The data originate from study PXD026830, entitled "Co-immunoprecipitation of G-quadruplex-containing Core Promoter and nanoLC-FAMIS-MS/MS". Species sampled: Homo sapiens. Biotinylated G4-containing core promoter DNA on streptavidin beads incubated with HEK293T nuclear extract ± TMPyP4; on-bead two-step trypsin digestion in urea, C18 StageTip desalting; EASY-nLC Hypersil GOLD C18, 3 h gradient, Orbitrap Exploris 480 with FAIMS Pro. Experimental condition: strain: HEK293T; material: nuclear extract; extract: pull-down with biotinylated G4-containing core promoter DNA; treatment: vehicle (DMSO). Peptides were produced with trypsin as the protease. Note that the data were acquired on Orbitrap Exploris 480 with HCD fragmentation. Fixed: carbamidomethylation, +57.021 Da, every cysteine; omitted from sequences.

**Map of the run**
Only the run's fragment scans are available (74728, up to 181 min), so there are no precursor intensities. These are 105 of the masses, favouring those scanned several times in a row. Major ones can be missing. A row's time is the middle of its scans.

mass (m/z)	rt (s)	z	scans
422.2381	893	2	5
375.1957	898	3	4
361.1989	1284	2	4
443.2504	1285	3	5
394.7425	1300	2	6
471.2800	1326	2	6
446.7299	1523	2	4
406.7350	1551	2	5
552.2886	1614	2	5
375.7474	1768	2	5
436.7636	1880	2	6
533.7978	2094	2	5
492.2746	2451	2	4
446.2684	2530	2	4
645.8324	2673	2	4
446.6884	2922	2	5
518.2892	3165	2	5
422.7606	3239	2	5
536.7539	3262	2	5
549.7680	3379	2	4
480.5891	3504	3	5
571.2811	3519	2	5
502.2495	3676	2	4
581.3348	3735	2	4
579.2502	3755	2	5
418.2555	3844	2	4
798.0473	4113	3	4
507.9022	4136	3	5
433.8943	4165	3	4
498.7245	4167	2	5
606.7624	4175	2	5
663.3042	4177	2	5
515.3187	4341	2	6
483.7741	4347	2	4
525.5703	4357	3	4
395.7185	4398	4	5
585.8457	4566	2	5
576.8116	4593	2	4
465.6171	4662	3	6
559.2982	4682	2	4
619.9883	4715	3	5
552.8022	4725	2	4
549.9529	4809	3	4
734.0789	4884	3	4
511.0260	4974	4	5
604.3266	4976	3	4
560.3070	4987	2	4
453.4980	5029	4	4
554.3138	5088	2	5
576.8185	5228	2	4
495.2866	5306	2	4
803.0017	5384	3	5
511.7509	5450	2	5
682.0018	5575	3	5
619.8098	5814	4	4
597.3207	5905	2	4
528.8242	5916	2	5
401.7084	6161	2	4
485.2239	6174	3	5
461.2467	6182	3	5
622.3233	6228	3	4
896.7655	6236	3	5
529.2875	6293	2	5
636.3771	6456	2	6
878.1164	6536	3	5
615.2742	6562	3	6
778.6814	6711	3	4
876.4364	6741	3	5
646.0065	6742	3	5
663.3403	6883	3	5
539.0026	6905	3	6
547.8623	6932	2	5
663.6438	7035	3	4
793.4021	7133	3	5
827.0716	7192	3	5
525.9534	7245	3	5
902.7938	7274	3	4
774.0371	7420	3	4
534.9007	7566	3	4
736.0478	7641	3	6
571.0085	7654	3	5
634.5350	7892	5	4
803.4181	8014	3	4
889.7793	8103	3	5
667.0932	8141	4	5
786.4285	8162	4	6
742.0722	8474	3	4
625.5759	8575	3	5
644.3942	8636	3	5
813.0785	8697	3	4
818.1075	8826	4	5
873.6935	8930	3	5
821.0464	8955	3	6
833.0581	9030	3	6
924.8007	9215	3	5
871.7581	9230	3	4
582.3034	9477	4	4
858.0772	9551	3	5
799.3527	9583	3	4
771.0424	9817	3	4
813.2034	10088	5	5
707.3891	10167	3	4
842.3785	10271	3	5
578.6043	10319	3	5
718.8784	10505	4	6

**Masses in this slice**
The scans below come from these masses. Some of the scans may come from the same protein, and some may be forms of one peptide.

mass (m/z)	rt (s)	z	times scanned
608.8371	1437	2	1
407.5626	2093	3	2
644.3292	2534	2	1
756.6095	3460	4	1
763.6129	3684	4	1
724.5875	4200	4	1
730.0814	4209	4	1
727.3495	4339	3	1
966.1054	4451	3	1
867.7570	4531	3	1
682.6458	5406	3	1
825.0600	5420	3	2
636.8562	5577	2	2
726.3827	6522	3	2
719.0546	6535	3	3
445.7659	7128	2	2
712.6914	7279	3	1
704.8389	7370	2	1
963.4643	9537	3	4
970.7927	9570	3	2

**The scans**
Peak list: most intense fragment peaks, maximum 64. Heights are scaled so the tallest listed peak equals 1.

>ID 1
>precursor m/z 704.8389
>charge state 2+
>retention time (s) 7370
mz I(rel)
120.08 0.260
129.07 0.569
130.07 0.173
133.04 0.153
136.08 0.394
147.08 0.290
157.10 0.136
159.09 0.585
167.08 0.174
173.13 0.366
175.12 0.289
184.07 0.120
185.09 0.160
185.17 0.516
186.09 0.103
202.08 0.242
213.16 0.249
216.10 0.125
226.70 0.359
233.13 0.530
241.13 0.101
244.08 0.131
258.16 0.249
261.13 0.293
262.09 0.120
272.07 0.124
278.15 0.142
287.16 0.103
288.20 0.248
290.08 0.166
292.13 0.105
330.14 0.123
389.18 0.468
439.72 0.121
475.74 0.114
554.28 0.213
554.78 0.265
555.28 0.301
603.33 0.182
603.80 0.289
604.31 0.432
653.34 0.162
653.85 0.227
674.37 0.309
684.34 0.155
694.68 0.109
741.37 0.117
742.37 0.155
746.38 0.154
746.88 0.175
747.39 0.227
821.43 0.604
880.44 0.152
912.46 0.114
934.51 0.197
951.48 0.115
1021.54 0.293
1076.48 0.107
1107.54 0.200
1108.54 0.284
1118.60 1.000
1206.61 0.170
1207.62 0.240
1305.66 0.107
Ions assigned:
- 175.12: y1 +R
- 288.20: y2 +I
- 603.33: y4 +WE
- 674.37: y5 +A
- 821.43: y6 +F
- 934.51: y7 +I
- 1021.54: y8 +S
- 1118.60: y9 +P
- 290.08: b2 +EC
- 272.07: b2-18
- 262.09: a2
- 120.08: F immonium
- 133.04: C(cam) immonium
- 159.09: W immonium
Candidate peptides:
1. ECPSIFAWEIR isolated at M+1, probability 0.90
Protein: Paired box protein Pax-6 (PAX6, P26367)

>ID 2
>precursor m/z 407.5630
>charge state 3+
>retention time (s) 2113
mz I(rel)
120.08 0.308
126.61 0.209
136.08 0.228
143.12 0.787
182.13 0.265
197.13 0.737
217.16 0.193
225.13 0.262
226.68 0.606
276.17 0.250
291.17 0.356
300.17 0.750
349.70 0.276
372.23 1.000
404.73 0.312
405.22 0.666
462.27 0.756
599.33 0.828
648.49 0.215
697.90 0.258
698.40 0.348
Ions assigned: -
Candidate peptides: unassigned

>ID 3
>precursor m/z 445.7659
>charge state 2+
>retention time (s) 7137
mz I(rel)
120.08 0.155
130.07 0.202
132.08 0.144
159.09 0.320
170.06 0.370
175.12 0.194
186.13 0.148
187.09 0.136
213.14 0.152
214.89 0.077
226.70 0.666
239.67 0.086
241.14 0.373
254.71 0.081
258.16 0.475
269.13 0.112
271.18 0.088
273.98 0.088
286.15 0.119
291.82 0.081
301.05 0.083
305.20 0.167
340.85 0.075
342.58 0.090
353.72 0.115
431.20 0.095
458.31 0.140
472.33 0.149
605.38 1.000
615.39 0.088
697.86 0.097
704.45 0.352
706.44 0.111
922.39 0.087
Ions assigned:
- 175.12: y1 +R
- 605.38: y5
- 704.45: y6 +V
- 286.15: b2 +WV
- 258.16: a2
- 120.08: F immonium
- 159.09: W immonium
Candidate peptides:
1. WVLGLFR, probability 0.90
Protein: Cytoplasmic dynein 2 heavy chain 1 (DYNC2H1, Q8NCM8)

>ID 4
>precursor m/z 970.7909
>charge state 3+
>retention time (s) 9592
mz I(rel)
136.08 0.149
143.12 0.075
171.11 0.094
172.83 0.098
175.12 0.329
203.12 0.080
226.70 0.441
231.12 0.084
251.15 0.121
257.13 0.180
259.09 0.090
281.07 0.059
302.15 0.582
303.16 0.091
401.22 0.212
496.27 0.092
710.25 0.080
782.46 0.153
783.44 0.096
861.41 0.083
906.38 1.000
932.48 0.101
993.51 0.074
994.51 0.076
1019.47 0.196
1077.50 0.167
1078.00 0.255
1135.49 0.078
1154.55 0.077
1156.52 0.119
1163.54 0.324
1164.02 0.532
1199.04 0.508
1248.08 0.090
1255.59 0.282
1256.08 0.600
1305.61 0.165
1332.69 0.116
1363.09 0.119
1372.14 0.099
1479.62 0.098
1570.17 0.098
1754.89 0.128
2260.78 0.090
Ions assigned:
- 175.12: y1 +R
- 710.25: y5
- 906.38: y7 +PV
- 1019.47: y8 +L
- 1156.52: y9 +H
- 1479.62: y11 +YC
- 1077.50: y17^2+
- 1163.54: y19^2+ +GD
- 1199.04: y20^2+ +A
- 1255.59: y21^2+ +L
- 171.11: b2 +GI
- 302.15: b3 +M
- 401.22: b4 +V
- 1332.69: b13
- 143.12: a2
- 203.12: internal MV-28
- 231.12: internal MV
- 251.15: internal HL
- 136.08: Y immonium
- 1078.00: y17^2+ 13C
- 1256.08: y21^2+ 13C
Candidate peptides:
1. GIMVLAGDTLPIEVYCHLPVMCEDR with a sodium ion in place of a proton (+21.982 Da) (unlocalised), probability 0.90
Protein: H/ACA ribonucleoprotein complex subunit 2 (NHP2, Q9NX24)

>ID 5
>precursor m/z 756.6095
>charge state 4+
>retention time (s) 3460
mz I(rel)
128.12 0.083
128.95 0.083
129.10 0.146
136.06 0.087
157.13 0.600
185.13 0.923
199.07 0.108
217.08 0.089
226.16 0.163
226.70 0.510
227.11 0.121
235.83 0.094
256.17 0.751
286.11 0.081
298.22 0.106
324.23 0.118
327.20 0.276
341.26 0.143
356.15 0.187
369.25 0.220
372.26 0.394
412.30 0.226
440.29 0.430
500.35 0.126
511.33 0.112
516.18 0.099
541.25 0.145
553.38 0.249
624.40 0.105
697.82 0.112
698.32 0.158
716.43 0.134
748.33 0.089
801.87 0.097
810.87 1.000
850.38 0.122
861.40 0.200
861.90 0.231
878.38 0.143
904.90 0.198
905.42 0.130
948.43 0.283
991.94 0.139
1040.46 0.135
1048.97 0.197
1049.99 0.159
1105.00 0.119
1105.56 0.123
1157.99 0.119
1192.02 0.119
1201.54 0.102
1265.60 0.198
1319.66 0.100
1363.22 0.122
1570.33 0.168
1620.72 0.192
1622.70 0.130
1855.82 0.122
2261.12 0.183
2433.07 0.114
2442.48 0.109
Ions assigned:
- 372.26: y3 +PKK
- 500.35: y4 +K
- 716.43: y6 +SE
- 1105.56: y9 +EEM
- 1265.60: y10 +C
- 697.82: y11^2+ +E
- 1620.72: y13 +PE
- 810.87: y13^2+
- 861.40: y14^2+ +T
- 904.90: y15^2+ +S
- 948.43: y16^2+ +S
- 991.94: y17^2+ +S
- 1048.97: y18^2+ +N
- 185.13: b2 +LA
- 256.17: b3 +A
- 369.25: b4 +L
- 440.29: b5 +A
- 553.38: b6 +L
- 624.40: b7 +A
- 129.10: y1-18
- 801.87: y13-18^2+
- 1040.46: y18-17^2+
- 1192.02: y21-17^2+
- 157.13: a2
- 341.26: a4
- 412.30: a5
- 199.07: internal SE-18
- 217.08: internal SE
- 226.16: internal KP
- 327.20: internal AALA
- 356.15: internal PEE
- 516.18: internal PEEC
- 698.32: y11^2+ 13C
- 861.90: y14^2+ 13C
Candidate peptides:
1. LAALALASSENSSSTPEECEEMSEKPKK, probability 0.99
Protein: Nucleolar protein 56 (NOP56, O00567)

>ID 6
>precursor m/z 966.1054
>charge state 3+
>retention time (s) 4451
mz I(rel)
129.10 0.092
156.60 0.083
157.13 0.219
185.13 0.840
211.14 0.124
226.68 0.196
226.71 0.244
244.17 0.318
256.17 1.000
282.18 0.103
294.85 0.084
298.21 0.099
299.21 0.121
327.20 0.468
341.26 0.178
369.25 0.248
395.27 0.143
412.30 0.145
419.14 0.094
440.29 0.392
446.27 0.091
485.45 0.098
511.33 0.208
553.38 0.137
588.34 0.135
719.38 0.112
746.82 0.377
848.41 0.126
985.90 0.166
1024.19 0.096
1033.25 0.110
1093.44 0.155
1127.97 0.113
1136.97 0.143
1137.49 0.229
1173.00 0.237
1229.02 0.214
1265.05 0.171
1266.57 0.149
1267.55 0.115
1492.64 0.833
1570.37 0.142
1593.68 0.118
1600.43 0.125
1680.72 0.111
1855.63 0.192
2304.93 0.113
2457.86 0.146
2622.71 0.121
Relative to scan 5, the neutral mass is about 127.11 Da lighter. The peaks in common include scan 5's b2, b3, b4 and b5.
Ions assigned:
- 244.17: y2 +PK
- 588.34: y5 +SEK
- 719.38: y6 +M
- 848.41: y7 +E
- 1137.49: y9 +CE
- 1492.64: y12 +PEE
- 746.82: y12^2+
- 1593.68: y13 +T
- 1680.72: y14 +S
- 1093.44: y19^2+
- 1136.97: y20^2+ +S
- 1229.02: y22^2+ +LA
- 185.13: b2 +LA
- 256.17: b3 +A
- 369.25: b4 +L
- 440.29: b5 +A
- 129.10: y1-18
- 1127.97: y20-18^2+
- 157.13: a2
- 341.26: a4
- 412.30: a5
- 298.21: internal LAL
- 327.20: internal AALA
- 419.14: internal SSEN(+0.98)
Candidate peptides:
1. LAALALASSEN(+0.98)SSSTPEECEEMSEKPK, probability 0.90
Protein: Nucleolar protein 56 (NOP56, O00567)

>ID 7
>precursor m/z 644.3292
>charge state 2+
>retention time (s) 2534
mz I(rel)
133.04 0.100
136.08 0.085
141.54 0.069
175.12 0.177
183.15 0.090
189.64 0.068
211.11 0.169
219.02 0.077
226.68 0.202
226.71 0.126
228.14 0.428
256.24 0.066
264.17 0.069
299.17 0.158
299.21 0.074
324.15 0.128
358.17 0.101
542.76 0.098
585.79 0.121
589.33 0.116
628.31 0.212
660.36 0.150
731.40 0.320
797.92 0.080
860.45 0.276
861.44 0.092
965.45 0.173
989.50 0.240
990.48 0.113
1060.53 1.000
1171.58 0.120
Ions assigned:
- 175.12: y1 +R
- 589.33: y5
- 660.36: y6 +A
- 731.40: y7 +A
- 860.45: y8 +E
- 989.50: y9 +E
- 1060.53: y10 +A
- 228.14: b2 +VQ
- 299.17: b3 +A
- 1171.58: y11-17
- 585.79: y11-18^2+
- 211.11: b2-17
Candidate peptides:
1. VQAEEAAAEITR, probability 0.99
Protein: Nucleolar protein 56 (NOP56, O00567)

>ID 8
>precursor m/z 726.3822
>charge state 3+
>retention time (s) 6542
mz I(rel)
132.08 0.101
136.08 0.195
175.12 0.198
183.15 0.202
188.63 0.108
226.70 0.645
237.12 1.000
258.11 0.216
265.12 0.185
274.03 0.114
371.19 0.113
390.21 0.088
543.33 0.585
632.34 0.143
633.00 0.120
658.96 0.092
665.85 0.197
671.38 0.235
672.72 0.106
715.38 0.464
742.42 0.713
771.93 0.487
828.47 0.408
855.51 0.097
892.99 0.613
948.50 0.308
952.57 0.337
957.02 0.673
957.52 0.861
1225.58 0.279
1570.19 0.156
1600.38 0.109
Ions assigned: -
Candidate peptides: not identified

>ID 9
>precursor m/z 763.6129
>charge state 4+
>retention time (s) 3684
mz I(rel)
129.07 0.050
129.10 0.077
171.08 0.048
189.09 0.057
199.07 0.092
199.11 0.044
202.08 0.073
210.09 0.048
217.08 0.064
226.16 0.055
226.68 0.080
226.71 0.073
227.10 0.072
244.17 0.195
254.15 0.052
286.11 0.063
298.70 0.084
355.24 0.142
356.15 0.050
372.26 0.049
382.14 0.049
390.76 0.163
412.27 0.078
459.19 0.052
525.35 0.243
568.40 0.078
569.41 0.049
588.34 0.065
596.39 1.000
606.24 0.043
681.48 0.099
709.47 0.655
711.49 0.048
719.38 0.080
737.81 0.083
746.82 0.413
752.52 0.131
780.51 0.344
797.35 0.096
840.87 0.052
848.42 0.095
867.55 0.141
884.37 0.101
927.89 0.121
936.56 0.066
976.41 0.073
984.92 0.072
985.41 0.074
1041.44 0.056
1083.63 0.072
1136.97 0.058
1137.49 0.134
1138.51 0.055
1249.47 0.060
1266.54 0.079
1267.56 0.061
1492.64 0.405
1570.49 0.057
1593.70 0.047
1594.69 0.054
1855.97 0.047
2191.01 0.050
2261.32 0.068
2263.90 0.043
Compared with scan 6, this peptide measures about 155.13 Da heavier. Recurring here: scan 6's y2, y5, y6, y7, y9, y12, y12^2+ and y13.
Ions assigned:
- 244.17: y2 +PK
- 372.26: y3 +K
- 588.34: y5 +SE
- 719.38: y6 +M
- 848.42: y7 +E
- 1137.49: y9 +CE
- 1266.54: y10 +E
- 1492.64: y12 +PE
- 746.82: y12^2+
- 1593.70: y13 +T
- 797.35: y13^2+
- 840.87: y14^2+ +S
- 884.37: y15^2+ +S
- 927.89: y16^2+ +S
- 984.92: y17^2+ +N
- 412.27: b4
- 525.35: b5 +L
- 596.39: b6 +A
- 298.70: b6^2+
- 709.47: b7 +L
- 355.24: b7^2+
- 780.51: b8 +A
- 390.76: b8^2+
- 867.55: b9 +S
- 1083.63: b11 +SE
- 129.10: y1-18
- 226.16: y2-18
- 737.81: y12-18^2+
- 976.41: y17-17^2+
- 936.56: b10-18
- 1267.56: b24-17^2+
- 568.40: a6
- 681.48: a7
- 752.52: a8
- 171.08: internal ST-18
- 189.09: internal ST
- 199.07: internal SE-18
- 199.11: internal TP
- 202.08: internal NS
- 217.08: internal SE
- 227.10: internal PE
- 356.15: internal PEE
Candidate peptides:
1. RLAALALASSENSSSTPEECEEMSEKPK, probability 0.99
Protein: Nucleolar protein 56 (NOP56, O00567)

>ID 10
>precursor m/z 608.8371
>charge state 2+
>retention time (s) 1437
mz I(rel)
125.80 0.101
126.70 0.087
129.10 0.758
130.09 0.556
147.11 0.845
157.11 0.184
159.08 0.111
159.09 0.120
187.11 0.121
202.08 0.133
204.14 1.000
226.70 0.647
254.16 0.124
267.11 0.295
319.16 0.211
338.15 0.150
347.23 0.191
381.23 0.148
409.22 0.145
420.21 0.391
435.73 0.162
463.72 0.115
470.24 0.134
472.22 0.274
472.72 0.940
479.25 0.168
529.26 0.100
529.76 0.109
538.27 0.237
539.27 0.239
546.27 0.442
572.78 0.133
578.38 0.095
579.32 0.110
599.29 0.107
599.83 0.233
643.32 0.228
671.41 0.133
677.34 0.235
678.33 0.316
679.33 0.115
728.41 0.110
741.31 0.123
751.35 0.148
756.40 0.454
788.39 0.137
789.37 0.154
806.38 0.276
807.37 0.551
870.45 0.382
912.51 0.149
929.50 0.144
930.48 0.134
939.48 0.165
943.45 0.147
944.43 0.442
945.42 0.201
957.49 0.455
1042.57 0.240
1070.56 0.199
Ions assigned:
- 147.11: y1 +K
- 347.23: y3 +SI
- 671.41: y6 +PIN
- 254.16: b2 +RP
- 546.27: b4 +YE
- 643.32: b5 +P
- 756.40: b6 +I
- 870.45: b7 +N
- 435.73: b7^2+
- 957.49: b8 +S
- 479.25: b8^2+
- 1070.56: b9 +I
- 129.10: y1-18
- 130.09: y1-17
- 1042.57: y9-18
- 939.48: b8-18
- 470.24: b8-18^2+
- 728.41: a6
- 599.83: p-18^2+
Candidate peptides:
1. RPYEPINSIK, probability 0.99
Protein: General transcription factor 3C polypeptide 2 (GTF3C2, Q8WUA4)

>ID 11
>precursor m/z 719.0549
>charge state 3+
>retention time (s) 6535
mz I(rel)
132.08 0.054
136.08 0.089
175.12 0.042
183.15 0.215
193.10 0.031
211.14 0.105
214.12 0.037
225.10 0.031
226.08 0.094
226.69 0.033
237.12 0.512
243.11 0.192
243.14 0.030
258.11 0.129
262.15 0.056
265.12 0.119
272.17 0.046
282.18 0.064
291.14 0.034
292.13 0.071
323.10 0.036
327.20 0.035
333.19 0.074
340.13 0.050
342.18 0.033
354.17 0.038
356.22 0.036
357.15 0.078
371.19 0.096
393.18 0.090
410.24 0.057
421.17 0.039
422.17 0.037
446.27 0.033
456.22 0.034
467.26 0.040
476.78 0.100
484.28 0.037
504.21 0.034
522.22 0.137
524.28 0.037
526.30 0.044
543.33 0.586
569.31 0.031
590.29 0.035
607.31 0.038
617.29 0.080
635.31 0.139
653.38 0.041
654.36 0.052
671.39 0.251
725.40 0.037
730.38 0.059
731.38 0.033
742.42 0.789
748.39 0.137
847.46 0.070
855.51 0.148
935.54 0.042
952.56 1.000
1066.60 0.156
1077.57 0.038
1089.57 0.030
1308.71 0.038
Ions assigned:
- 175.12: y1 +R
- 262.15: y2 +S
- 333.19: y3 +A
- 446.27: y4 +L
- 543.33: y5 +P
- 272.17: y5^2+
- 671.39: y6 +Q
- 742.42: y7 +A
- 855.51: y8 +I
- 952.56: y9 +P
- 476.78: y9^2+
- 1066.60: y10 +N
- 1308.71: y12 +NQ
- 265.12: b2 +TY
- 393.18: b3 +Q
- 522.22: b4 +E
- 635.31: b5 +L
- 748.39: b6 +L
- 847.46: b7 +V
- 1089.57: b9 +NQ
- 526.30: y5-17
- 653.38: y6-18
- 654.36: y6-17
- 327.20: y6-18^2+
- 725.40: y7-17
- 935.54: y9-17
- 504.21: b4-18
- 617.29: b5-18
- 730.38: b6-18
- 237.12: a2
- 607.31: a5
- 183.15: internal PI-28
- 211.14: internal PI
- 214.12: internal VN
- 243.11: internal NQ
- 243.14: internal EL
- 258.11: internal QE
- 282.18: internal PIA
- 292.13: internal YQ
- 342.18: internal VNQ
- 356.22: internal ELL
- 357.15: internal NQN
- 371.19: internal QEL
- 410.24: internal PIAQ
- 421.17: internal YQE
- 456.22: internal VNQN
- 484.28: internal QELL
- 136.08: Y immonium
Candidate peptides:
1. TYQELLVNQNPIAQPLASR, probability 0.99
Protein: H/ACA ribonucleoprotein complex subunit 2 (NHP2, Q9NX24)

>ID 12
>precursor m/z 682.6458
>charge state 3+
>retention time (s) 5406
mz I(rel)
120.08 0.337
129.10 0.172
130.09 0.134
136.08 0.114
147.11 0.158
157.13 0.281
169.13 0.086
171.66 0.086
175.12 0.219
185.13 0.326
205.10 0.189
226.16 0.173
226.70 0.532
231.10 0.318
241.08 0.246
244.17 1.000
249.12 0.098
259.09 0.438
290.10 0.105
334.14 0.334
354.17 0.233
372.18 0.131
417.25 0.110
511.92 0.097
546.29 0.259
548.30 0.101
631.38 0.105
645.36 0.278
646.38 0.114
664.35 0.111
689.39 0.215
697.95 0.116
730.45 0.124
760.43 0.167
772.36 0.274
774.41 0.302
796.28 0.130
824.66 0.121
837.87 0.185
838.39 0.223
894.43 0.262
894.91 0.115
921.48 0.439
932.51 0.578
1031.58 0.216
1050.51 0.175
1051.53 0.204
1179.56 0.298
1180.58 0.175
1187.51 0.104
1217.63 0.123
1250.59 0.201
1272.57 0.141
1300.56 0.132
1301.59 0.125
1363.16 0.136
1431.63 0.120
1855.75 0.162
Ions assigned:
- 147.11: y1 +K
- 244.17: y2 +P
- 689.39: y7
- 760.43: y8 +A
- 772.36: y15^2+
- 837.87: y16^2+ +M
- 894.43: y17^2+ +L
- 259.09: b2 +EE
- 372.18: b3 +L
- 129.10: y1-18
- 130.09: y1-17
- 226.16: y2-18
- 241.08: b2-18
- 354.17: b3-18
- 796.28: b7-18
- 231.10: a2
Candidate peptides:
1. EELMSSDLEETAGSTSIPK with a sodium ion in place of a proton (+21.982 Da) (unlocalised), probability 0.40
Protein: Nucleolar protein 56 (NOP56, O00567), if the peptide is right

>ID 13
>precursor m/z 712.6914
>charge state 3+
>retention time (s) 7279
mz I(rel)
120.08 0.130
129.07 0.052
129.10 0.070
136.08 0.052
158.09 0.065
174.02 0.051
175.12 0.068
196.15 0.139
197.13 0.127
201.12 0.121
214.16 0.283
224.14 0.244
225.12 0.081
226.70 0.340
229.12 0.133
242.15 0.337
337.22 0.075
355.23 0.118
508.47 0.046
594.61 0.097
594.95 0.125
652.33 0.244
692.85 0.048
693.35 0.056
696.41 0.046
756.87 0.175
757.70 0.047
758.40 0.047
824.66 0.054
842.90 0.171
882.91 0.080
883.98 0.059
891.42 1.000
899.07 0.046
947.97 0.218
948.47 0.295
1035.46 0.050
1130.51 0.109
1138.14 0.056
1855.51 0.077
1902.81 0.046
Ions assigned:
- 175.12: y1 +R
- 652.33: y5
- 756.87: y12^2+
- 842.90: y14^2+ +GD
- 891.42: y15^2+ +P
- 594.61: y15^3+
- 947.97: y16^2+ +I
- 242.15: b2 +QL
- 355.23: b3 +I
- 158.09: y1-17
- 1035.46: y8-17
- 882.91: y15-17^2+
- 224.14: b2-18
- 225.12: b2-17
- 337.22: b3-18
- 214.16: a2
- 120.08: F immonium
- 594.95: y15^3+ 13C
- 948.47: y16^2+ 13C
Candidate peptides:
1. QLIPGDEFALREDGLFCR, probability 0.90
Protein: Insulin gene enhancer protein ISL-1 (ISL1, P61371)

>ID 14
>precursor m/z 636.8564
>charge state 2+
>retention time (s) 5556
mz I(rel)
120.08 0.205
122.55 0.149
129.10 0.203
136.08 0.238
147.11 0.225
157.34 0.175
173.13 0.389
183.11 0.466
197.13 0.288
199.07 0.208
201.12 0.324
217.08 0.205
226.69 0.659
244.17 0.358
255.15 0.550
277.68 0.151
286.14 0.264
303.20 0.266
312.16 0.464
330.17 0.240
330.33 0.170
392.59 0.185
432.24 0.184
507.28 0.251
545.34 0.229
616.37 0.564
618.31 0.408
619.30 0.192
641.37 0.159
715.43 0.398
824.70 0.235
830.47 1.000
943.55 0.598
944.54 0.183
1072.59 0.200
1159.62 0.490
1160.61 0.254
Ions assigned:
- 147.11: y1 +K
- 303.20: y3 +GV
- 432.24: y4 +E
- 616.37: y6 +AL
- 715.43: y7 +V
- 830.47: y8 +D
- 943.55: y9 +I
- 1072.59: y10 +E
- 1159.62: y11 +S
- 201.12: b2 +LS
- 330.17: b3 +E
- 129.10: y1-18
- 183.11: b2-18
- 312.16: b3-18
- 173.13: a2
- 199.07: internal SE-18
- 217.08: internal SE
- 286.14: internal DVA
Candidate peptides:
1. LSEIDVALEGVK, probability 0.99
Protein: EF-hand domain-containing protein D1 (EFHD1, Q9BUP0)

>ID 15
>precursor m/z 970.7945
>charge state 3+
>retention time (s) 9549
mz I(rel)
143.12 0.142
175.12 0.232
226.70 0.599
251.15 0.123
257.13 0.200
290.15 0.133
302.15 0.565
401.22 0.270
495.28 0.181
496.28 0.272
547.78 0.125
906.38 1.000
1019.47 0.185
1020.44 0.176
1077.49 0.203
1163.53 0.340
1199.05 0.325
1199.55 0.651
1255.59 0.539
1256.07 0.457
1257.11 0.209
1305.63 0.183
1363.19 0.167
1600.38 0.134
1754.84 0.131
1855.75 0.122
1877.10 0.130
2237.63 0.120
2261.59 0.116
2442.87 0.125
Ions assigned:
- 175.12: y1 +R
- 290.15: y2 +D
- 906.38: y7
- 1019.47: y8 +L
- 1077.49: y17^2+
- 1163.53: y19^2+ +GD
- 1199.05: y20^2+ +A
- 1255.59: y21^2+ +L
- 302.15: b3 +GIM
- 401.22: b4 +V
- 1754.84: b16
- 143.12: a2
- 251.15: internal HL
- 1199.55: y20^2+ 13C
Candidate peptides:
1. GIMVLAGDTLPIEVYCHLPVMCEDR with a sodium ion in place of a proton (+21.982 Da); the site is not settled, probability 0.40
Protein: H/ACA ribonucleoprotein complex subunit 2 (NHP2, Q9NX24), if the peptide is right

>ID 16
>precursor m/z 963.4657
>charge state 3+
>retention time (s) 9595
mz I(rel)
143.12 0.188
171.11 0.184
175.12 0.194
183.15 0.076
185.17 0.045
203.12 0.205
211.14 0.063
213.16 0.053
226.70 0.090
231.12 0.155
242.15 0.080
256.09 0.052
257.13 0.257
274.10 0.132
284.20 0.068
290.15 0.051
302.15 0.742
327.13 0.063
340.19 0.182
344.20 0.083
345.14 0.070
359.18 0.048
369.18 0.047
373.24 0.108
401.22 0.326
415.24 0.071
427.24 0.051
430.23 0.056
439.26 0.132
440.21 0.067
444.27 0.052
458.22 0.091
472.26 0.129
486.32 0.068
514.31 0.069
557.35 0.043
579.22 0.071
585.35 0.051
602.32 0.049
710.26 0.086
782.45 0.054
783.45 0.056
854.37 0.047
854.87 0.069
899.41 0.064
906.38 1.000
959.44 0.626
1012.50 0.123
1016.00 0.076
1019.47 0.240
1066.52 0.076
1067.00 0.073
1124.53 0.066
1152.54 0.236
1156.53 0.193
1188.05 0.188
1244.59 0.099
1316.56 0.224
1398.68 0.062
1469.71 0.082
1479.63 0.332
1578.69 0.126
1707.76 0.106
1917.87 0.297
Relative to scan 4, this peptide measures about 21.98 Da lighter. The peaks in common include that scan's b3, b4, y1, y5, y7, y8, y9 and y11. Moved by the same mass, divided by the ion's charge: that scan's y19^2+ to 1152.54, y20^2+ to 1188.05, y21^2+ to 1244.59.
Ions assigned:
- 175.12: y1 +R
- 290.15: y2 +D
- 579.22: y4 +CE
- 710.26: y5 +M
- 906.38: y7 +PV
- 1019.47: y8 +L
- 1156.53: y9 +H
- 1316.56: y10 +C
- 1479.63: y11 +Y
- 1578.69: y12 +V
- 854.37: y13^2+ +E
- 1917.87: y15 +PI
- 959.44: y15^2+
- 1152.54: y19^2+
- 1188.05: y20^2+ +A
- 1244.59: y21^2+ +L
- 171.11: b2 +GI
- 302.15: b3 +M
- 401.22: b4 +V
- 514.31: b5 +L
- 585.35: b6 +A
- 143.12: a2
- 183.15: internal LP-28
- 185.17: internal VL-28
- 203.12: internal MV-28
- 211.14: internal LP
- 213.16: internal VL
- 231.12: internal MV
- 242.15: internal LAG
- 256.09: internal GDT-18
- 274.10: internal GDT
- 284.20: internal VLA
- 340.19: internal PIE
- 344.20: internal IMV
- 345.14: internal AGDT
- 415.24: internal MVLA
- 439.26: internal PIEV
- 602.32: internal PIEVY
- 854.87: y13^2+ 13C
Candidate peptides:
1. GIMVLAGDTLPIEVYCHLPVMCEDR, probability 0.99
Protein: H/ACA ribonucleoprotein complex subunit 2 (NHP2, Q9NX24)

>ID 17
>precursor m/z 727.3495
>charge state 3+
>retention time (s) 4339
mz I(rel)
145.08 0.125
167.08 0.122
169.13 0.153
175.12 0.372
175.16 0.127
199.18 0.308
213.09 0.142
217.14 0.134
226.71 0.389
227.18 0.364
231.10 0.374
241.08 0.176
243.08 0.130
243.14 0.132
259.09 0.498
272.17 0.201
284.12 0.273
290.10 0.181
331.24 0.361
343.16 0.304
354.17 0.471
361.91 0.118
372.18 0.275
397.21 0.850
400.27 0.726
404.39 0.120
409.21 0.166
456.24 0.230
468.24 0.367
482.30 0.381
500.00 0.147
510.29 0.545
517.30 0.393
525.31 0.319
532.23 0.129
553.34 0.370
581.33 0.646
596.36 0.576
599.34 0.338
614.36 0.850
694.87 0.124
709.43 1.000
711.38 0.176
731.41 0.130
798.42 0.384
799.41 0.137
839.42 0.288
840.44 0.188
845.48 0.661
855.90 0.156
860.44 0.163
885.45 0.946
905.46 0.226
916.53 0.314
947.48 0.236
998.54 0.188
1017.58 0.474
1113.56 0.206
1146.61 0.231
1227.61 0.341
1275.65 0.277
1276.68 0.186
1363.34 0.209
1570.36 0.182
Ions assigned:
- 175.12: y1 +R
- 400.27: y3 +PK
- 845.48: y8
- 916.53: y9 +A
- 1017.58: y10 +T
- 1146.61: y11 +E
- 1275.65: y12 +E
- 694.87: y13^2+ +L
- 839.42: y16^2+ +SSD
- 259.09: b2 +EE
- 372.18: b3 +L
- 241.08: b2-18
- 354.17: b3-18
- 231.10: a2
- 290.10: internal SSD
Candidate peptides:
1. EELMSSDLEETAGSTSIPKR, probability 0.99
Protein: Nucleolar protein 56 (NOP56, O00567)

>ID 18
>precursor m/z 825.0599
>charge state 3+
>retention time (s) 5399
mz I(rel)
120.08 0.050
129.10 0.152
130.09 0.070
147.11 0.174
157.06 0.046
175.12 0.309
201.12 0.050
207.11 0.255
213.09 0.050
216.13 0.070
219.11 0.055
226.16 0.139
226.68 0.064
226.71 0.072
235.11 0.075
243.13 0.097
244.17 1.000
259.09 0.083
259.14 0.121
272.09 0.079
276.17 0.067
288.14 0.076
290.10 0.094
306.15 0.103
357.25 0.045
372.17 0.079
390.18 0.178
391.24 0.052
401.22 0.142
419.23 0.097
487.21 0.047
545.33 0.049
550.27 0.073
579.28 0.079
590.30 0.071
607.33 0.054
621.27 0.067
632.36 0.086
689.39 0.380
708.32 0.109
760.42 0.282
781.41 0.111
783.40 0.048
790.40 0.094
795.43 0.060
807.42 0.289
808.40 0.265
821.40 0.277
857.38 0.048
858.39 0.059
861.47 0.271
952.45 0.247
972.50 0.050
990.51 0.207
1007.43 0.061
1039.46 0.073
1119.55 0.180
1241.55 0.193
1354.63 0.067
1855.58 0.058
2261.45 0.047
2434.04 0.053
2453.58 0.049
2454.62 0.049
Ions assigned:
- 147.11: y1 +K
- 244.17: y2 +P
- 357.25: y3 +I
- 545.33: y5 +TS
- 632.36: y6 +S
- 689.39: y7 +G
- 760.42: y8 +A
- 861.47: y9 +T
- 990.51: y10 +E
- 1119.55: y11 +E
- 235.11: b2 +SF
- 579.28: b5 +SKE
- 708.32: b6 +E
- 821.40: b7 +L
- 952.45: b8 +M
- 1241.55: b11 +SSD
- 621.27: b11^2+
- 1354.63: b12 +L
- 857.38: b15^2+ +EET
- 129.10: y1-18
- 130.09: y1-17
- 226.16: y2-18
- 972.50: y10-18
- 207.11: a2
- 201.12: internal SI
- 216.13: internal SK
- 243.13: internal EL
- 259.09: internal EE
- 272.09: internal SSD-18
- 290.10: internal SSD
- 120.08: F immonium
Candidate peptides:
1. SFSKEELMSSDLEETAGSTSIPK, probability 0.99
Protein: Nucleolar protein 56 (NOP56, O00567)

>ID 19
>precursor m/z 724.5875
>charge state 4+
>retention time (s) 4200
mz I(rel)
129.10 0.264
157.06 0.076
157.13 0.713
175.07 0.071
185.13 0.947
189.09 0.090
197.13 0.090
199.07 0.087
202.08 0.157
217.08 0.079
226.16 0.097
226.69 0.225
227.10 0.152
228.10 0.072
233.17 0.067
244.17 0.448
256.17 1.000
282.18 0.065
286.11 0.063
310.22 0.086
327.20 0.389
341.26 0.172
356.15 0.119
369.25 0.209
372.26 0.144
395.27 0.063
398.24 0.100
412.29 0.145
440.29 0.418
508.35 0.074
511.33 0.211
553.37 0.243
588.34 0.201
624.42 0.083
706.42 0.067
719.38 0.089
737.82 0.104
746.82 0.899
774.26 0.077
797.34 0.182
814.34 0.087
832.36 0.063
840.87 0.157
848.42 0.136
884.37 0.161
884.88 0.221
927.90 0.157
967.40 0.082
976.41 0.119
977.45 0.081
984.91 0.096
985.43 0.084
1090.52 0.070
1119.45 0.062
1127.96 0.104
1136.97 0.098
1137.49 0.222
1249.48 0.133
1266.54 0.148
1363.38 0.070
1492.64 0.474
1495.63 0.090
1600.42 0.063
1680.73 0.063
Against scan 6, this peptide measures about 0.97 Da lighter. Recurring here: scan 6's y2, y5, y6, y7, y9, y12, y12^2+ and y14.
Ions assigned:
- 244.17: y2 +PK
- 372.26: y3 +K
- 588.34: y5 +SE
- 719.38: y6 +M
- 848.42: y7 +E
- 977.45: y8 +E
- 1137.49: y9 +C
- 1266.54: y10 +E
- 1492.64: y12 +PE
- 746.82: y12^2+
- 797.34: y13^2+ +T
- 1680.73: y14 +S
- 840.87: y14^2+
- 884.37: y15^2+ +S
- 927.90: y16^2+ +S
- 984.91: y17^2+ +N
- 185.13: b2 +LA
- 256.17: b3 +A
- 369.25: b4 +L
- 440.29: b5 +A
- 553.37: b6 +L
- 624.42: b7 +A
- 129.10: y1-18
- 226.16: y2-18
- 737.82: y12-18^2+
- 976.41: y17-17^2+
- 1127.96: y20-17^2+
- 157.13: a2
- 341.26: a4
- 412.29: a5
- 157.06: internal SS-18
- 175.07: internal SS
- 189.09: internal ST
- 199.07: internal SE-18
- 202.08: internal NS
- 217.08: internal SE
- 227.10: internal PE
- 327.20: internal AALA
- 356.15: internal PEE
- 774.26: internal PEECEE
- 884.88: y15^2+ 13C
Candidate peptides:
1. LAALALASSENSSSTPEECEEMSEKPK, probability 0.99
Protein: Nucleolar protein 56 (NOP56, O00567)

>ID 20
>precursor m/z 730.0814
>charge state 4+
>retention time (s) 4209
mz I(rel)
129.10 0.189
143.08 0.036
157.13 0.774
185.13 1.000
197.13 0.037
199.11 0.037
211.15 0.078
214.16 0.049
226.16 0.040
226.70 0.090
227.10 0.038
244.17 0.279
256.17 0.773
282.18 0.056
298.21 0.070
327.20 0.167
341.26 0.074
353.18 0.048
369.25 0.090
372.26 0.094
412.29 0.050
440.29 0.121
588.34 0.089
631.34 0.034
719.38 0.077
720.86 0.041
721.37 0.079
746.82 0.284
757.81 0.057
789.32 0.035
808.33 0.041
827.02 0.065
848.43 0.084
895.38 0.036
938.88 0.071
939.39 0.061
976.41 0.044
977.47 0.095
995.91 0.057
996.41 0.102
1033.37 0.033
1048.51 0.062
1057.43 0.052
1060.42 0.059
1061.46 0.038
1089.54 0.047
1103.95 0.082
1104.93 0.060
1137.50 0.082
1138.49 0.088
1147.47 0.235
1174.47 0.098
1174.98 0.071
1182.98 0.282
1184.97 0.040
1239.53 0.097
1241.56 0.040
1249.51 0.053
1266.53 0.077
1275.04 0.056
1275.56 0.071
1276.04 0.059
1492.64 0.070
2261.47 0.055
Relative to scan 19, the neutral mass is about 21.98 Da heavier. The peaks in common include that scan's y2, y3, y5, y6, y7, y8, y9 and y10. Shifted by that mass, divided by the ion's charge: scan 19's y12^2+ to 757.81, y13^2+ to 808.33, y15^2+ to 895.38, y16^2+ to 938.88, y17^2+ to 995.91.
Ions assigned:
- 244.17: y2 +PK
- 372.26: y3 +K
- 588.34: y5 +SE
- 719.38: y6 +M
- 848.43: y7 +E
- 977.47: y8 +E
- 1137.50: y9 +C
- 1266.53: y10 +E
- 757.81: y12^2+ +PE(+21.98)
- 808.33: y13^2+ +T
- 895.38: y15^2+ +SS
- 938.88: y16^2+ +S
- 995.91: y17^2+ +N
- 1060.42: y18^2+ +E
- 1103.95: y19^2+ +S
- 1147.47: y20^2+ +S
- 1182.98: y21^2+ +A
- 1239.53: y22^2+ +L
- 1275.04: y23^2+ +A
- 185.13: b2 +LA
- 256.17: b3 +A
- 369.25: b4 +L
- 440.29: b5 +A
- 129.10: y1-18
- 226.16: y2-18
- 1249.51: y10-17
- 1174.47: y21-17^2+
- 157.13: a2
- 341.26: a4
- 412.29: a5
- 143.08: internal AA
- 199.11: internal TP
- 298.21: internal LAL
- 327.20: internal AALA
- 996.41: y17^2+ 13C
Candidate peptides:
1. LAALALASSENSSSTPEECEEMSEKPK and a sodium ion in place of a proton (+21.982 Da), position not fixed by the fragments, probability 0.90
Protein: Nucleolar protein 56 (NOP56, O00567)

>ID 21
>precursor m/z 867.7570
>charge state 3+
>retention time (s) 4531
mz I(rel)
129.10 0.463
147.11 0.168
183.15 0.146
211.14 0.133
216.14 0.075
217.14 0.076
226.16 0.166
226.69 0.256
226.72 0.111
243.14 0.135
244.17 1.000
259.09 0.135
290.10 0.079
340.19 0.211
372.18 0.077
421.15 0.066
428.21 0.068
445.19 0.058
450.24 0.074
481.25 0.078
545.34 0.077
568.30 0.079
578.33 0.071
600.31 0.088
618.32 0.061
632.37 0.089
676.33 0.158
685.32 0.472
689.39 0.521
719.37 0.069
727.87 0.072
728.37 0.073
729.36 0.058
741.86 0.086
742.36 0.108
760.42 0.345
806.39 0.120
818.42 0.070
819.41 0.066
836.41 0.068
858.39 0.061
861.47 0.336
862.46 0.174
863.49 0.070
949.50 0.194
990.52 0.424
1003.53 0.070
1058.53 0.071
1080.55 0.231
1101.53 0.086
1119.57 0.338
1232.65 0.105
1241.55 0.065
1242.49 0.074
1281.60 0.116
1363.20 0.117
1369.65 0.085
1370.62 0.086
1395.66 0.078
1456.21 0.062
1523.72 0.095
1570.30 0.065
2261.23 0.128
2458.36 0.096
Against scan 18, this peptide measures about 128.09 Da heavier. Shared peaks include that scan's y2, y5, y6, y7, y8, y9, y10 and y11. Moved by the same mass, divided by the ion's charge: that scan's b6 to 836.41 (b7 here), b7 to 949.50 (b8 here), b8 to 1080.55 (b9 here), b11 to 1369.65 (b12 here), b11^2+ to 685.32 (b12^2+ here).
Ions assigned:
- 147.11: y1 +K
- 244.17: y2 +P
- 545.34: y5 +TSI
- 632.37: y6 +S
- 689.39: y7 +G
- 760.42: y8 +A
- 861.47: y9 +T
- 990.52: y10 +E
- 1119.57: y11 +E
- 1232.65: y12 +L
- 216.14: b2 +KS
- 450.24: b4 +FS
- 578.33: b5 +K
- 836.41: b7 +EE
- 949.50: b8 +L
- 1080.55: b9 +M
- 1369.65: b12 +SSD
- 685.32: b12^2+
- 741.86: b13^2+ +L
- 806.39: b14^2+ +E
- 129.10: y1-18
- 226.16: y2-18
- 676.33: b12-18^2+
- 183.15: internal IP-28
- 211.14: internal IP
- 243.14: internal EL
- 259.09: internal EE
- 290.10: internal SSD
- 372.18: internal EEL
- 445.19: internal SDLE
- 742.36: b13^2+ 13C
Candidate peptides:
1. KSFSKEELMSSDLEETAGSTSIPK, probability 0.99
Protein: Nucleolar protein 56 (NOP56, O00567)

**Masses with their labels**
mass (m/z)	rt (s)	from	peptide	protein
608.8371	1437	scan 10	RPYEPINSIK	GTF3C2
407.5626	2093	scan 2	unknown	-
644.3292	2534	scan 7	VQAEEAAAEITR	NOP56
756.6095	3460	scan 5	LAALALASSENSSSTPEECEEMSEKPKK	NOP56
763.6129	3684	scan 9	RLAALALASSENSSSTPEECEEMSEKPK	NOP56
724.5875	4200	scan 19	LAALALASSENSSSTPEECEEMSEKPK	NOP56
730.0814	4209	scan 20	LAALALASSENSSSTPEECEEMSEKPK + a sodium ion in place of a proton (+21.982 Da) (site open)	NOP56
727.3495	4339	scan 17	EELMSSDLEETAGSTSIPKR	NOP56
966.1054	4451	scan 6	LAALALASSEN(+0.98)SSSTPEECEEMSEKPK	NOP56
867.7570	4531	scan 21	KSFSKEELMSSDLEETAGSTSIPK	NOP56
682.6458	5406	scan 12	EELMSSDLEETAGSTSIPK + a sodium ion in place of a proton (+21.982 Da) (site open) (only a guess)	NOP56, if the peptide is right
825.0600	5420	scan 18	SFSKEELMSSDLEETAGSTSIPK	NOP56
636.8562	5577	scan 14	LSEIDVALEGVK	EFHD1
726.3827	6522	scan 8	unknown	-
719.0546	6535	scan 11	TYQELLVNQNPIAQPLASR	NHP2
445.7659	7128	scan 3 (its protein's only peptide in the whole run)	WVLGLFR	DYNC2H1 (rests on one peptide)
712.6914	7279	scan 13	QLIPGDEFALREDGLFCR	ISL1
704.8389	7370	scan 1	ECPSIFAWEIR isolated at M+1	PAX6
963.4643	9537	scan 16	GIMVLAGDTLPIEVYCHLPVMCEDR	NHP2
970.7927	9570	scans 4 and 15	GIMVLAGDTLPIEVYCHLPVMCEDR, carrying a sodium ion in place of a proton (+21.982 Da) at an undetermined site	NHP2

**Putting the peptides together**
- Scans 4, 11 and 16: 2 peptides of H/ACA ribonucleoprotein complex subunit 2 (NHP2, Q9NX24). These scans cover residues 23-41 and 77-101 of its 153 residues. Scan 15 may belong here too.
- Scans 5, 6, 7, 9, 17, 18, 19, 20 and 21: 7 peptides of Nucleolar protein 56 (NOP56, O00567). These scans cover residues 426-437, 453-481 and 510-534 of its 594 residues. Scan 12 may belong here too.